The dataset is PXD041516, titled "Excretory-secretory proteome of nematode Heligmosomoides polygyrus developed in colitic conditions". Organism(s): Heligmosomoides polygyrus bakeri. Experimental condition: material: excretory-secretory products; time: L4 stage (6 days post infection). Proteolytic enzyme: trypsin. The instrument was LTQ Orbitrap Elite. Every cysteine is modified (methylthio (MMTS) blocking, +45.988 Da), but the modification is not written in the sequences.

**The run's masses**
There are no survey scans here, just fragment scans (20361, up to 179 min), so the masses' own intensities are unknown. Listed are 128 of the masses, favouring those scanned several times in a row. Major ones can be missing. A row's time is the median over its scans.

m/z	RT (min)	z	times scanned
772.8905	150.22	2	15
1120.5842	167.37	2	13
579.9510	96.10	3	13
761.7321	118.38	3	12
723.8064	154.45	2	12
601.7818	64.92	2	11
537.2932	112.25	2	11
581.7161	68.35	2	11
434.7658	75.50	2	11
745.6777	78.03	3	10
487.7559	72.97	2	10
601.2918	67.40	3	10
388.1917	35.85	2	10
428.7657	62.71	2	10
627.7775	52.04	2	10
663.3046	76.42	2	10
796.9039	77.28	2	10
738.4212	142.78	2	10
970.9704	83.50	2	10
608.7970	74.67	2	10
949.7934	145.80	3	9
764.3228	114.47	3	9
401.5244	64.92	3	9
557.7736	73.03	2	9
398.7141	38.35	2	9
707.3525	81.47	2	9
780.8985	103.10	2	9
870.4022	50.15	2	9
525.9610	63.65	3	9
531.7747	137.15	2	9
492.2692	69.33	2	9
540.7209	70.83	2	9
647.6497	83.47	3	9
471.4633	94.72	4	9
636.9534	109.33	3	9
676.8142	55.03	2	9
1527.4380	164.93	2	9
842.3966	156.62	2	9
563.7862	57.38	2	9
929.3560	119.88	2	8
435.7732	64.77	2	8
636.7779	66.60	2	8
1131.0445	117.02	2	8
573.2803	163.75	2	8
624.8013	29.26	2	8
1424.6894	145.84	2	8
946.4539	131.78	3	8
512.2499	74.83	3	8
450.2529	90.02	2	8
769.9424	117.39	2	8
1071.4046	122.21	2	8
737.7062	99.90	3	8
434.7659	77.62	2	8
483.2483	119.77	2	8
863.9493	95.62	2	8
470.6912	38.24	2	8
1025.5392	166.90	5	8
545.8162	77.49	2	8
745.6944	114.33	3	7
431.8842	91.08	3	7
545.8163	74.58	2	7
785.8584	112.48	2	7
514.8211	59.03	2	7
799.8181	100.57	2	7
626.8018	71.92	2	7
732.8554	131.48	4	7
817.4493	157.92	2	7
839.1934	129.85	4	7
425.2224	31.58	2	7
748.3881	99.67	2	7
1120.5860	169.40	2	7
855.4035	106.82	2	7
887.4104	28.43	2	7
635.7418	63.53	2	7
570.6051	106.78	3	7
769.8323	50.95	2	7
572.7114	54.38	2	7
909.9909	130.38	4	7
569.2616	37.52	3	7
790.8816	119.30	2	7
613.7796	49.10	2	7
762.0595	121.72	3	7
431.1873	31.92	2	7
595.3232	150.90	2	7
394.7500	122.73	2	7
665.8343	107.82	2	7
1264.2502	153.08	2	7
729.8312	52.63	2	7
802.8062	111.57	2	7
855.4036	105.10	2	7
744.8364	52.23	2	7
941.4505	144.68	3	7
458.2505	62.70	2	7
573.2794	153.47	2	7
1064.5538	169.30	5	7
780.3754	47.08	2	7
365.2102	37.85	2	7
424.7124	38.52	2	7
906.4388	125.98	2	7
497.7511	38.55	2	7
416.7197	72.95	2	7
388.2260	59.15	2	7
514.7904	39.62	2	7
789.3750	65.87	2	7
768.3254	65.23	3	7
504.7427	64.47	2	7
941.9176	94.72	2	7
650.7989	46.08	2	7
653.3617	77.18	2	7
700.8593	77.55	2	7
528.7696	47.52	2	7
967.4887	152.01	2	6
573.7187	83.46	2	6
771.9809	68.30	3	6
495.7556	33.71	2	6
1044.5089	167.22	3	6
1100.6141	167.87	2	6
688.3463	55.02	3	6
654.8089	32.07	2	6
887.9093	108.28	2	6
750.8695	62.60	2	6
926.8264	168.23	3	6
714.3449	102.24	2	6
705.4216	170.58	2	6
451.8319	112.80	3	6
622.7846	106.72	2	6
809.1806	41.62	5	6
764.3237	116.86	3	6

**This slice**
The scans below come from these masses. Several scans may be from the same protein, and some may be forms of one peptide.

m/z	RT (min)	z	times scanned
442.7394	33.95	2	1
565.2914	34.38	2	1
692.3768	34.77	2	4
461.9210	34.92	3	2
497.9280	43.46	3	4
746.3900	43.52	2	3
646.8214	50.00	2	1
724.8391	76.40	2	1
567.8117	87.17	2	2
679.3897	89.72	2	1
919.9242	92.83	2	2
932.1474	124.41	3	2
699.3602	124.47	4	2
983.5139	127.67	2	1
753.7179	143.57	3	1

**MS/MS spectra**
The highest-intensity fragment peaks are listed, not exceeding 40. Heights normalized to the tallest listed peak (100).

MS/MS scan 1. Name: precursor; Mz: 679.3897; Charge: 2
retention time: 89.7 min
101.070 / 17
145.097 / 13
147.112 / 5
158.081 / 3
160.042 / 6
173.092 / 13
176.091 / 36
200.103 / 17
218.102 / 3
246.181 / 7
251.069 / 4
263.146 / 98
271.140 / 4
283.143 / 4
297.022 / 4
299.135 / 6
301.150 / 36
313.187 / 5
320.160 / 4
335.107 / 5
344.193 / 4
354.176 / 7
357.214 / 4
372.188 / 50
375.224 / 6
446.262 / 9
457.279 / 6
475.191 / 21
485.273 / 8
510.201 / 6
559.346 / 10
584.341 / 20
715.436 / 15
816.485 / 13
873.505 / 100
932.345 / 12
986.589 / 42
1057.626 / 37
Peptide matches:
  TAQAIGTGVLAEVK [99%]
Source protein: Protein disulfide-isomerase A6 homolog (HPBE_LOCUS20511, A0A183GE00)
Peaks accounted for: {"immonium Q": 101.070, "a2": 145.097, "y1": 147.112, "b2": 173.092, "internal AQ": 200.103, "y2": 246.181, "internal AQA": 271.140, "b3-H2O": 283.143, "b3": 301.150, "internal QAI": 313.187, "a4": 344.193, "b4-H2O": 354.176, "y3-H2O": 357.214, "b4": 372.188, "y3": 375.224, "y4": 446.262, "a5": 457.279, "b5": 485.273, "y5": 559.346, "y12-H2O²⁺": 584.341, "y7": 715.436, "y8": 816.485, "y9": 873.505, "y10": 986.589, "y11": 1057.626}

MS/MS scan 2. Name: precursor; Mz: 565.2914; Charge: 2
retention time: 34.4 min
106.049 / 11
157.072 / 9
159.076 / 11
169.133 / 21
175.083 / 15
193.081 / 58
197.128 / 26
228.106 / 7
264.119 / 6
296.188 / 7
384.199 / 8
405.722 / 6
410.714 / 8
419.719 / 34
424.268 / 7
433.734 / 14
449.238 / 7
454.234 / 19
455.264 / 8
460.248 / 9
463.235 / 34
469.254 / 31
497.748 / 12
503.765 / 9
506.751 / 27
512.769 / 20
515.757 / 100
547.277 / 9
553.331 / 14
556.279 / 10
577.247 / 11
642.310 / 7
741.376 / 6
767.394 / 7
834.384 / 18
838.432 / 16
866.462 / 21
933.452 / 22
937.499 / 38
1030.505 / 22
Peptide matches:
  VPVKEPSEASS [99%]
Source protein: DUF4794 domain-containing protein (HPBE_LOCUS426, A0A183F2Q1)
Peaks accounted for: {"y1": 106.049, "internal AS": 159.076, "a2": 169.133, "y2": 193.081, "b2": 197.128, "y3": 264.119, "b8²⁺": 433.734, "b9-H2O²⁺": 460.248, "b9²⁺": 469.254, "b10-H2O²⁺": 503.765, "y10-H2O²⁺": 506.751, "b10²⁺": 512.769, "y10²⁺": 515.757, "b5": 553.331, "y6": 577.247, "y8": 834.384, "b8": 866.462, "y9": 933.452, "b9": 937.499, "y10": 1030.505}

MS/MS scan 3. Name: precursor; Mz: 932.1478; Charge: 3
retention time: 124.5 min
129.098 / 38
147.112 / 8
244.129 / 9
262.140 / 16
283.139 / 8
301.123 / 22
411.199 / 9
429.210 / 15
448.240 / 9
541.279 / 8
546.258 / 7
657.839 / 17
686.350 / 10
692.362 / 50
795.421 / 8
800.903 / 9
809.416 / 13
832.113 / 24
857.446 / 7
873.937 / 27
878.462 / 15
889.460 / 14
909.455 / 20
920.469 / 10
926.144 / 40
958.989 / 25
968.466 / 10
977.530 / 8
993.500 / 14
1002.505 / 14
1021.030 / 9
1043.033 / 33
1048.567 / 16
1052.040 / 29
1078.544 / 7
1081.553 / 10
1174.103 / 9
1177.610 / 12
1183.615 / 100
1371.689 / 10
Peptide matches:
  GAGDKPIDDVIISAAGHEAVSVPFSVDK [99%]
Source protein: Peptidyl-prolyl cis-trans isomerase (HPBE_LOCUS4776, A0A183FEH2)
Peaks accounted for: {"y1": 147.112, "y2-H2O": 244.129, "y2": 262.140, "b5-H2O": 411.199, "b5": 429.210, "y4": 448.240, "b11²⁺": 541.279, "internal PFSVD": 546.258, "y12²⁺": 657.839, "y13²⁺": 686.350, "y6": 692.362, "y16²⁺": 800.903, "b17²⁺": 809.416, "y17²⁺": 857.446, "b18²⁺": 873.937, "y8": 878.462, "y26³⁺": 889.460, "b19²⁺": 909.455, "precursor-H2O³⁺": 926.144, "b20²⁺": 958.989, "b10": 968.466, "y9": 977.530, "b21-H2O²⁺": 993.500, "b21²⁺": 1002.505, "y20²⁺": 1021.030, "b22-H2O²⁺": 1043.033, "y10": 1048.567, "b22²⁺": 1052.040, "y21²⁺": 1078.544, "b11": 1081.553, "b24²⁺": 1174.103, "y11": 1177.610, "y23²⁺": 1183.615, "y13": 1371.689}

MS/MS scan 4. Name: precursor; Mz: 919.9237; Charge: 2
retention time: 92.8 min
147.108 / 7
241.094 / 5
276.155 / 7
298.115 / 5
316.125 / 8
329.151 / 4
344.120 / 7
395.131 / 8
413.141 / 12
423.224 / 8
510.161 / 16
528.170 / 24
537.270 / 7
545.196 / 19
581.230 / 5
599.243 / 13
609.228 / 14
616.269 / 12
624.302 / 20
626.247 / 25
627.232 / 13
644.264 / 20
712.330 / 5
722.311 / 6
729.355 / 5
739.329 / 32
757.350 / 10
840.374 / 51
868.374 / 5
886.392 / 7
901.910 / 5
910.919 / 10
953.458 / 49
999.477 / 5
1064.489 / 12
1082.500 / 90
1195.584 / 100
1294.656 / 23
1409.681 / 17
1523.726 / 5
Peptide matches:
  GGSGGNDVIELTDSNFEK [99%]
Source protein: Protein disulfide-isomerase A6 homolog (HPBE_LOCUS20511, A0A183GE00)
Peaks accounted for: {"b4-H2O": 241.094, "y2": 276.155, "b5-H2O": 298.115, "b5": 316.125, "internal GGND": 344.120, "b6-NH3": 413.141, "y3": 423.224, "b7-NH3": 528.170, "y4": 537.270, "b7": 545.196, "a8": 616.269, "y5": 624.302, "b8-NH3": 627.232, "b8": 644.264, "a9": 729.355, "y6": 739.329, "b9": 757.350, "y7": 840.374, "b10-H2O": 868.374, "b10": 886.392, "precursor-H2O²⁺": 910.919, "y8": 953.458, "b11": 999.477, "y9-H2O": 1064.489, "y9": 1082.500, "y10": 1195.584, "y11": 1294.656, "y12": 1409.681, "y13": 1523.726}

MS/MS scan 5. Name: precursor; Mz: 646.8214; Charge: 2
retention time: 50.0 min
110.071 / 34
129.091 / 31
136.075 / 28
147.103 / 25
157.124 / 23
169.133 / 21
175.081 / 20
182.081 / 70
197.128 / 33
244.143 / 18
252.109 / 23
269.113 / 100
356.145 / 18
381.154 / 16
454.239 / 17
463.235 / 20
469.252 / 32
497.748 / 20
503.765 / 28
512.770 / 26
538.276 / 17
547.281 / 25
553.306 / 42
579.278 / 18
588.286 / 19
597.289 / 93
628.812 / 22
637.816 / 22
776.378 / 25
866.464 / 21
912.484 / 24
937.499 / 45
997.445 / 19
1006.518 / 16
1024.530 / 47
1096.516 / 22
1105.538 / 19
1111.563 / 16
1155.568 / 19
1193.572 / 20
Against scan 2, this peptide measures about 163.06 Da heavier. Recurring here: scan 2's b2, b8, b9, b9²⁺ and b10²⁺. Shifted by that mass: that scan's y1 to 269.113 (y2 here), y2 to 356.145 (y3 here), y8 to 997.445 (y9 here), y9 to 1096.516 (y10 here), y10 to 1193.572 (y11 here).
Peptide matches:
  VPVKEPSEASSY [99%]
Source protein: DUF4794 domain-containing protein (HPBE_LOCUS426, A0A183F2Q1)
Peaks accounted for: {"immonium Y": 136.075, "a2": 169.133, "y1": 182.081, "b2": 197.128, "y2": 269.113, "y3": 356.145, "b9²⁺": 469.252, "b10-H2O²⁺": 503.765, "b10²⁺": 512.770, "b11-H2O²⁺": 547.281, "y11-H2O²⁺": 588.286, "y11²⁺": 597.289, "precursor-H2O²⁺": 637.816, "b8": 866.464, "b9": 937.499, "y9": 997.445, "b10-H2O": 1006.518, "b10": 1024.530, "y10": 1096.516, "b11": 1111.563, "y11": 1193.572}

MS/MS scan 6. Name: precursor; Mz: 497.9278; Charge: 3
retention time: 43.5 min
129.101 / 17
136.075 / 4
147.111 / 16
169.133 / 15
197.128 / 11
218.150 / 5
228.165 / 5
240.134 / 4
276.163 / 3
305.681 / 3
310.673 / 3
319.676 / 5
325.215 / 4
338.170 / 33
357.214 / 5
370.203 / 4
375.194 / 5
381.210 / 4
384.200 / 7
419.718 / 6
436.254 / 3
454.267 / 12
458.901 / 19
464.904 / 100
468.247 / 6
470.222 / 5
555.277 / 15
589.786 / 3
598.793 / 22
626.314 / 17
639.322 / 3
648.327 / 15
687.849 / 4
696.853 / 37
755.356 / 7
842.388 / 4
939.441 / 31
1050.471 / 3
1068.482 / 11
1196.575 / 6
Compared with scan 5, this peptide measures about 199.13 Da heavier. Recurring here: scan 5's b2. Moved by the same mass, divided by the ion's charge: that scan's y1 to 381.210 (y3 here), y2 to 468.247 (y4 here), y3 to 555.277 (y5 here), y9 to 1196.575 (y11 here), y11²⁺ to 696.853 (y13²⁺ here).
Peptide matches:
  VPVKEPSEASSYAK [99%]
Source protein: DUF4794 domain-containing protein (HPBE_LOCUS426, A0A183F2Q1)
Peaks accounted for: {"y1-H2O": 129.101, "immonium Y": 136.075, "y1": 147.111, "a2": 169.133, "b2": 197.128, "y2": 218.150, "internal VKE": 357.214, "y3": 381.210, "internal PVKE": 454.267, "y13³⁺": 464.904, "y4": 468.247, "y9²⁺": 470.222, "y5": 555.277, "y11-H2O²⁺": 589.786, "y11²⁺": 598.793, "y6": 626.314, "y12-H2O²⁺": 639.322, "y12²⁺": 648.327, "y13-H2O²⁺": 687.849, "y13²⁺": 696.853, "y7": 755.356, "y8": 842.388, "y9": 939.441, "y10-H2O": 1050.471, "y10": 1068.482, "y11": 1196.575}

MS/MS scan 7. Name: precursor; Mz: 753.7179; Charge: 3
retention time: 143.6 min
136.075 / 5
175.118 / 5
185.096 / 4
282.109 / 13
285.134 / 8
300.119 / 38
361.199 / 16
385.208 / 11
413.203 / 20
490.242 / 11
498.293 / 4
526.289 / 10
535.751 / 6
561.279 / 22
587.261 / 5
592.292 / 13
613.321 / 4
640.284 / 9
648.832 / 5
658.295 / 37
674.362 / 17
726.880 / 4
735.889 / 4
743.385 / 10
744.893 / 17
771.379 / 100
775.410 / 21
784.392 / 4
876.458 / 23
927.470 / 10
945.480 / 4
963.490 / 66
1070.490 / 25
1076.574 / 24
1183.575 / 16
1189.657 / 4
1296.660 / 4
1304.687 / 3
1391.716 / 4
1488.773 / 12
Peptide matches:
  HFASGSAIPSDLLSTTLAEWR [99%]
Source protein: SCP domain-containing protein (HPBE_LOCUS9847, A0A183FQ65)
Peaks accounted for: {"y1": 175.118, "internal PSD-H2O": 282.109, "b2": 285.134, "internal PSD": 300.119, "y2": 361.199, "internal IPSD": 413.203, "y3": 490.242, "internal PSDLL": 526.289, "b11²⁺": 535.751, "y4": 561.279, "b6": 587.261, "b12²⁺": 592.292, "internal PSDLLS": 613.321, "b7-H2O": 640.284, "b13²⁺": 648.832, "b7": 658.295, "y5": 674.362, "y13-H2O²⁺": 735.889, "a8": 743.385, "y13²⁺": 744.893, "b8": 771.379, "y6": 775.410, "b16-H2O²⁺": 784.392, "y7": 876.458, "y8-H2O": 945.480, "y8": 963.490, "b11": 1070.490, "y9": 1076.574, "b12": 1183.575, "y10": 1189.657, "b13": 1296.660, "y11": 1304.687, "y12": 1391.716, "y13": 1488.773}

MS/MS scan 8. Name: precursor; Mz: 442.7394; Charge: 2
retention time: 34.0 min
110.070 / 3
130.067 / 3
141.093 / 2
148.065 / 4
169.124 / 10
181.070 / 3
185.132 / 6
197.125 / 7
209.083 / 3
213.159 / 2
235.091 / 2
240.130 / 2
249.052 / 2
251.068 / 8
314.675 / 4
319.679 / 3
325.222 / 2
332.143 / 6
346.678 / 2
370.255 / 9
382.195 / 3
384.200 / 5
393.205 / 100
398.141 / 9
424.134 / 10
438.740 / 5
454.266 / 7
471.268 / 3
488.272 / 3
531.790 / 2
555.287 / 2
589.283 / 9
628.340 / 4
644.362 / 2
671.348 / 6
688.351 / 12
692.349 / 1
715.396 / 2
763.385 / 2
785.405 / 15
Against scan 2, the neutral mass is about 245.10 Da lighter. Shared peaks include scan 2's b2. Shifted by that mass, divided by the ion's charge: that scan's y6 to 332.143 (y3 here), y8 to 589.283 (y5 here), y9 to 688.351 (y6 here), y10 to 785.405 (y7 here), y10²⁺ to 393.205 (y7²⁺ here).
Peptide matches:
  VPVKEPSE [98%]
Source protein: DUF4794 domain-containing protein (HPBE_LOCUS426, A0A183F2Q1)
Peaks accounted for: {"b2": 197.125, "y2": 235.091, "internal PVK": 325.222, "y3": 332.143, "y7-H2O²⁺": 384.200, "y7²⁺": 393.205, "internal PVKE": 454.266, "y5": 589.283, "y6": 688.351, "y7": 785.405}

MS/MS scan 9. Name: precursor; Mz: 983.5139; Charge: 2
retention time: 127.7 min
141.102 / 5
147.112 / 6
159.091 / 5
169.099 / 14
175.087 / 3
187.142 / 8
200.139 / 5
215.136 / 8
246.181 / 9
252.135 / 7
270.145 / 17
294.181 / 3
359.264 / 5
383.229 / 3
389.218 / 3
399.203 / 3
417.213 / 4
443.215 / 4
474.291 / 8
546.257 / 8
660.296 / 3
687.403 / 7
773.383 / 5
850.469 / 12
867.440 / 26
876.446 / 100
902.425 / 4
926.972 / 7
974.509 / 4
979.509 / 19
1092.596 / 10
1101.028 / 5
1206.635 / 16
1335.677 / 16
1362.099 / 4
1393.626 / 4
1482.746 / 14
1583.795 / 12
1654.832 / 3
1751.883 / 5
Peptide matches:
  LTPATFENLEYNVDIVK [99%]
Source protein: SCP domain-containing protein (HPBE_LOCUS17049, A0A3P8A9P7)
Peaks accounted for: {"internal PA-CO": 141.102, "y1": 147.112, "internal PA": 169.099, "a2": 187.142, "b2": 215.136, "y2": 246.181, "internal TPA-H2O": 252.135, "internal TPA": 270.145, "b3-H2O": 294.181, "y3": 359.264, "b4": 383.229, "internal PATF": 417.213, "y4": 474.291, "internal PATFE": 546.257, "internal PATFEN": 660.296, "y6": 687.403, "y7": 850.469, "y15-H2O²⁺": 867.440, "y15²⁺": 876.446, "y16²⁺": 926.972, "precursor-H2O²⁺": 974.509, "y8": 979.509, "y9": 1092.596, "y10": 1206.635, "y11": 1335.677, "y12": 1482.746, "y13": 1583.795, "y14": 1654.832, "y15": 1751.883}

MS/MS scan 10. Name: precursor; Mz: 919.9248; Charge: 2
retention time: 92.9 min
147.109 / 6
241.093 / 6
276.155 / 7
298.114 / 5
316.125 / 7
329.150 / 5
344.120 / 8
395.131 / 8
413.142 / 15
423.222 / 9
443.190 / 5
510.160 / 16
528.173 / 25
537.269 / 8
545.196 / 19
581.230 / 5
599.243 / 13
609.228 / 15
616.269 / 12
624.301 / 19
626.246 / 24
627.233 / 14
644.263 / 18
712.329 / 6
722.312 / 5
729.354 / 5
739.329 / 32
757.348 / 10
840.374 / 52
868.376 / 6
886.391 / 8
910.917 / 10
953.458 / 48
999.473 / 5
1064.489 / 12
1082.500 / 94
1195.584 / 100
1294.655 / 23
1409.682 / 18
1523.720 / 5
Same precursor as scan 4 and at about the same time. The peaks in common include that scan's y6, y7, y8, y9, y10, y11, y12 and y13.
Peptide matches:
  GGSGGNDVIELTDSNFEK [99%]
Source protein: Protein disulfide-isomerase A6 homolog (HPBE_LOCUS20511, A0A183GE00)
Peaks accounted for: {"b4-H2O": 241.093, "y2": 276.155, "b5-H2O": 298.114, "b5": 316.125, "internal GGND": 344.120, "b6-NH3": 413.142, "y3": 423.222, "b7-NH3": 528.173, "y4": 537.269, "b7": 545.196, "a8": 616.269, "y5": 624.301, "b8-NH3": 627.233, "b8": 644.263, "a9": 729.354, "y6": 739.329, "b9": 757.348, "y7": 840.374, "b10-H2O": 868.376, "b10": 886.391, "precursor-H2O²⁺": 910.917, "y8": 953.458, "b11": 999.473, "y9-H2O": 1064.489, "y9": 1082.500, "y10": 1195.584, "y11": 1294.655, "y12": 1409.682, "y13": 1523.720}

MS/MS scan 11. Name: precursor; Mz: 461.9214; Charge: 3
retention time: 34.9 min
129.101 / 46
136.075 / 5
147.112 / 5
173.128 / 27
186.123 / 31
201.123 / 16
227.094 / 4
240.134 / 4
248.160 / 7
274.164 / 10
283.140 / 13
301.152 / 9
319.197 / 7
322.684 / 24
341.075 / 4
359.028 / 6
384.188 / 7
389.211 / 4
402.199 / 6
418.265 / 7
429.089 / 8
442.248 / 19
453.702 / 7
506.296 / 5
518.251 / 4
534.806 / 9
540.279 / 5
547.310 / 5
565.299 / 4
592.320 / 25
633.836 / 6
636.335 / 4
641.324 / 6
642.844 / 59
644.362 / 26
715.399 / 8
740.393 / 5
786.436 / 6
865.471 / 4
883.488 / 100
Peptide matches:
  VTDGKPAAPEVATK [99%]
Source protein: DUF4794 domain-containing protein (HPBE_LOCUS426, A0A183F2Q1)
Peaks accounted for: {"y1-H2O": 129.101, "y1": 147.112, "a2": 173.128, "internal GK": 186.123, "b2": 201.123, "internal PAA": 240.134, "y2": 248.160, "internal DGK": 301.152, "y3": 319.197, "y6²⁺": 322.684, "internal TDGK": 402.199, "y4": 418.265, "y9²⁺": 442.248, "y10²⁺": 506.296, "y11²⁺": 534.806, "y5": 547.310, "internal PAAPEV": 565.299, "y12²⁺": 592.320, "y13-H2O²⁺": 633.836, "y13²⁺": 642.844, "y6": 644.362, "y7": 715.399, "b8": 740.393, "y8": 786.436, "y9-H2O": 865.471, "y9": 883.488}

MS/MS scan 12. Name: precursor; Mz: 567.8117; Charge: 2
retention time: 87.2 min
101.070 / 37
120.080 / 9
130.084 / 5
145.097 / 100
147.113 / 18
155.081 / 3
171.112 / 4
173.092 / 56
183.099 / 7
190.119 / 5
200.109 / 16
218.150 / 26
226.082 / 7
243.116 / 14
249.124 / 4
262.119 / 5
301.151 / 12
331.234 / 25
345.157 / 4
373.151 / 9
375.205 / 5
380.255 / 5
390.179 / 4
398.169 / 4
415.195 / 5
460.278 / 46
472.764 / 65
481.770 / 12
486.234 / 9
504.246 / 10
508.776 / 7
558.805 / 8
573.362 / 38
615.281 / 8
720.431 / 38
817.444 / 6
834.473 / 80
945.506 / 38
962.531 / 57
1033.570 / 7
Peptide matches:
  TAQNFIELAK [99%]
Source protein: Peptidyl-prolyl cis-trans isomerase (HPBE_LOCUS4776, A0A183FEH2)
Peaks accounted for: {"immonium Q": 101.070, "immonium F": 120.080, "y1-NH3": 130.084, "a2": 145.097, "y1": 147.113, "b2-H2O": 155.081, "b2": 173.092, "y2": 218.150, "internal NF": 262.119, "b3": 301.151, "y3": 331.234, "internal NFI": 375.205, "internal QNF": 390.179, "b4-NH3": 398.169, "b4": 415.195, "y4": 460.278, "y8-H2O²⁺": 472.764, "y8²⁺": 481.770, "internal NFIE": 504.246, "y9-NH3²⁺": 508.776, "precursor-H2O²⁺": 558.805, "y5": 573.362, "y6": 720.431, "y7-NH3": 817.444, "y7": 834.473, "y8-NH3": 945.506, "y8": 962.531, "y9": 1033.570}

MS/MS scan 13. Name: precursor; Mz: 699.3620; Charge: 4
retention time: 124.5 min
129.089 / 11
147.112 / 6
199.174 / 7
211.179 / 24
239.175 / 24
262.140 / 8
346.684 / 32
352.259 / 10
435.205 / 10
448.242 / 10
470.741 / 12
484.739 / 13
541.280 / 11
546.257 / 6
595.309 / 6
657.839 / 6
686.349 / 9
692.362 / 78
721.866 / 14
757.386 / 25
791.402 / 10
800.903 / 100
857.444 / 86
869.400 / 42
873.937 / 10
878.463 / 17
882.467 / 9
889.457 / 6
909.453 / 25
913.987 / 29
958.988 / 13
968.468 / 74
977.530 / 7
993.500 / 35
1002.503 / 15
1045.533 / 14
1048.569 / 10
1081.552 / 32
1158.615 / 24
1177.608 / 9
The same neutral mass as scan 3, in a different charge state and at about the same time. The peaks in common include that scan's y9, y10, y11, y12²⁺, y13²⁺, y16²⁺, y17²⁺ and y26³⁺.
Peptide matches:
  GAGDKPIDDVIISAAGHEAVSVPFSVDK [99%]
Source protein: Peptidyl-prolyl cis-trans isomerase (HPBE_LOCUS4776, A0A183FEH2)
Peaks accounted for: {"y1": 147.112, "y2": 262.140, "y6²⁺": 346.684, "b9²⁺": 435.205, "y4": 448.242, "b10²⁺": 484.739, "b11²⁺": 541.280, "internal PFSVD": 546.257, "y5": 595.309, "y12²⁺": 657.839, "y13²⁺": 686.349, "y6": 692.362, "y14²⁺": 721.866, "y15²⁺": 757.386, "y16²⁺": 800.903, "y17²⁺": 857.444, "b9": 869.400, "b18²⁺": 873.937, "y8": 878.463, "y26³⁺": 889.457, "b19²⁺": 909.453, "y18²⁺": 913.987, "b20²⁺": 958.988, "b10": 968.468, "y9": 977.530, "b21-H2O²⁺": 993.500, "b21²⁺": 1002.503, "y10": 1048.569, "b11": 1081.552, "y11": 1177.608}

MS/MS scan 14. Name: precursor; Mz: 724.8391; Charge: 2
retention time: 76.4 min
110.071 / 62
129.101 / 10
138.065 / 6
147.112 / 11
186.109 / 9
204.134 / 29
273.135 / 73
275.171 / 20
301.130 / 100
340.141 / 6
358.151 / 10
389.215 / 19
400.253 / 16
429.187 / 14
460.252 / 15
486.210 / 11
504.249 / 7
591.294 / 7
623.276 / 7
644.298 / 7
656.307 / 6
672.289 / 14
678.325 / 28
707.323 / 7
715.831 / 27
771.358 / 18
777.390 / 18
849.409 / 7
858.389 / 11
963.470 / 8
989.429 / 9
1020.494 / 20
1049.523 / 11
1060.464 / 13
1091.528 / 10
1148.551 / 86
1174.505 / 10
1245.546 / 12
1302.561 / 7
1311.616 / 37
Peptide matches:
  HYGAGWVSMANAGK [99%]
Source protein: Peptidyl-prolyl cis-trans isomerase (HPBE_LOCUS4776, A0A183FEH2)
Peaks accounted for: {"immonium H": 110.071, "y1-H2O": 129.101, "y1": 147.112, "y2": 204.134, "a2": 273.135, "y3": 275.171, "b2": 301.130, "b3-H2O": 340.141, "b3": 358.151, "y4": 389.215, "b4": 429.187, "y5": 460.252, "b5": 486.210, "y6": 591.294, "b12²⁺": 623.276, "a6": 644.298, "y13²⁺": 656.307, "b6": 672.289, "y7": 678.325, "precursor-H2O²⁺": 715.831, "b7": 771.358, "y8": 777.390, "b8": 858.389, "y9": 963.470, "b9": 989.429, "y10": 1020.494, "b10": 1060.464, "y11": 1091.528, "y12": 1148.551, "b11": 1174.505, "b12": 1245.546, "b13": 1302.561, "y13": 1311.616}

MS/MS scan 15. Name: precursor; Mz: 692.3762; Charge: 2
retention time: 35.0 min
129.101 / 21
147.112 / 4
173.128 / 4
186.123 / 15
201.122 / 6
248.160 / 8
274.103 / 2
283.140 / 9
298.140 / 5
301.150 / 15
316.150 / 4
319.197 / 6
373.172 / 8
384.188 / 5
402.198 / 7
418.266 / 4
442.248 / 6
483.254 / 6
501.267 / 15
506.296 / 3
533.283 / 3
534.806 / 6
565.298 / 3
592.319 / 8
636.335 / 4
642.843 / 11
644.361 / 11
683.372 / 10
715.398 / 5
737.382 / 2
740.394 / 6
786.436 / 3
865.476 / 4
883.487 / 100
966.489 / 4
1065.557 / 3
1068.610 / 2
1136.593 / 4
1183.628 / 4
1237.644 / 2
The same neutral mass as scan 11, at another charge and at about the same time. The peaks in common include that scan's y7, y8, y9, y9²⁺, y10²⁺, y11²⁺, y12²⁺ and y13²⁺.
Peptide matches:
  VTDGKPAAPEVATK [99%]
Source protein: DUF4794 domain-containing protein (HPBE_LOCUS426, A0A183F2Q1)
Peaks accounted for: {"y1-H2O": 129.101, "y1": 147.112, "a2": 173.128, "internal GK": 186.123, "b2": 201.122, "y2": 248.160, "internal TDG": 274.103, "b3-H2O": 298.140, "internal DGK": 301.150, "b3": 316.150, "y3": 319.197, "b4": 373.172, "internal TDGK": 402.198, "y4": 418.266, "y9²⁺": 442.248, "b5-H2O": 483.254, "b5": 501.267, "y10²⁺": 506.296, "b11²⁺": 533.283, "y11²⁺": 534.806, "internal PAAPEV": 565.298, "y12²⁺": 592.319, "y13²⁺": 642.843, "y6": 644.361, "precursor-H2O²⁺": 683.372, "y7": 715.398, "b8": 740.394, "y8": 786.436, "y9-H2O": 865.476, "y9": 883.487, "b10": 966.489, "b11": 1065.557, "y11": 1068.610, "b12": 1136.593, "y12": 1183.628, "b13": 1237.644}

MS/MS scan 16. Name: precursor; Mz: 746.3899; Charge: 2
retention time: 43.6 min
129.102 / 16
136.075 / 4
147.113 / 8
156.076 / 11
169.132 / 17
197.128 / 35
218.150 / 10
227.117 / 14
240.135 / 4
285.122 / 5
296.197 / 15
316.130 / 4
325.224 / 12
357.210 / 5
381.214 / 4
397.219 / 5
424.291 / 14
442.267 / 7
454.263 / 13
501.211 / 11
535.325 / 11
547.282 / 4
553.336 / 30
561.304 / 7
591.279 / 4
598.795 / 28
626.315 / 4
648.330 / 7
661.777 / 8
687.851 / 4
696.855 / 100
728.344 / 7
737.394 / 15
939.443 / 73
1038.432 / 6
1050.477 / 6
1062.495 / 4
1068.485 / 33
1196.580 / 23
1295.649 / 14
Same neutral mass as scan 6, at another charge and at about the same time. The peaks in common include that scan's y3, y6, y9, y10, y11, y11²⁺, y12²⁺ and y13²⁺.
Peptide matches:
  VPVKEPSEASSYAK [99%]
Source protein: DUF4794 domain-containing protein (HPBE_LOCUS426, A0A183F2Q1)
Peaks accounted for: {"y1-H2O": 129.102, "immonium Y": 136.075, "y1": 147.113, "a2": 169.132, "b2": 197.128, "y2": 218.150, "b3": 296.197, "internal PVK": 325.224, "y3": 381.214, "b4": 424.291, "internal PVKE": 454.263, "b5-H2O": 535.325, "b11-H2O²⁺": 547.282, "b5": 553.336, "y11²⁺": 598.795, "y6": 626.315, "y12²⁺": 648.330, "y13-H2O²⁺": 687.851, "y13²⁺": 696.855, "y9": 939.443, "y10-H2O": 1050.477, "y10": 1068.485, "y11": 1196.580, "y12": 1295.649}

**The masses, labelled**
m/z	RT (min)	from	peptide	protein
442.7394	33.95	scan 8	VPVKEPSE	DUF4794 domain-containing protein (A0A183F2Q1)
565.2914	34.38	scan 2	VPVKEPSEASS	DUF4794 domain-containing protein (A0A183F2Q1)
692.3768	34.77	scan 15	VTDGKPAAPEVATK	DUF4794 domain-containing protein (A0A183F2Q1)
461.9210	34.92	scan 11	VTDGKPAAPEVATK	DUF4794 domain-containing protein (A0A183F2Q1)
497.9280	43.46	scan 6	VPVKEPSEASSYAK	DUF4794 domain-containing protein (A0A183F2Q1)
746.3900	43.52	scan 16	VPVKEPSEASSYAK	DUF4794 domain-containing protein (A0A183F2Q1)
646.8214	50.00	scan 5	VPVKEPSEASSY	DUF4794 domain-containing protein (A0A183F2Q1)
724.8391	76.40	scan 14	HYGAGWVSMANAGK	Peptidyl-prolyl cis-trans isomerase (A0A183FEH2)
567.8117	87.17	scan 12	TAQNFIELAK	Peptidyl-prolyl cis-trans isomerase (A0A183FEH2)
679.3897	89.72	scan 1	TAQAIGTGVLAEVK	Protein disulfide-isomerase A6 homolog (A0A183GE00)
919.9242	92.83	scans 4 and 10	GGSGGNDVIELTDSNFEK	Protein disulfide-isomerase A6 homolog (A0A183GE00)
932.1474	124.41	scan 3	GAGDKPIDDVIISAAGHEAVSVPFSVDK	Peptidyl-prolyl cis-trans isomerase (A0A183FEH2)
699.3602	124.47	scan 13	GAGDKPIDDVIISAAGHEAVSVPFSVDK	Peptidyl-prolyl cis-trans isomerase (A0A183FEH2)
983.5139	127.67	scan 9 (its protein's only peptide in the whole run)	LTPATFENLEYNVDIVK	SCP domain-containing protein (A0A3P8A9P7) (rests on one peptide)
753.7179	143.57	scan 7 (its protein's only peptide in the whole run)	HFASGSAIPSDLLSTTLAEWR	SCP domain-containing protein (A0A183FQ65) (rests on one peptide)

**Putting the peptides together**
- Scans 1, 4 and 10: 2 peptides of Protein disulfide-isomerase A6 homolog (HPBE_LOCUS20511, A0A183GE00). These scans cover residues 149-162 and 185-202 of its 466 residues.
- Scans 2, 5, 6, 8, 11, 15 and 16: 5 peptides of DUF4794 domain-containing protein (HPBE_LOCUS426, A0A183F2Q1). These scans cover residues 215-242 of its 355 residues.
- Scans 3, 12, 13 and 14: 3 peptides of Peptidyl-prolyl cis-trans isomerase (HPBE_LOCUS4776, A0A183FEH2). These scans cover residues 59-68, 119-132 and 175-202 of its 206 residues.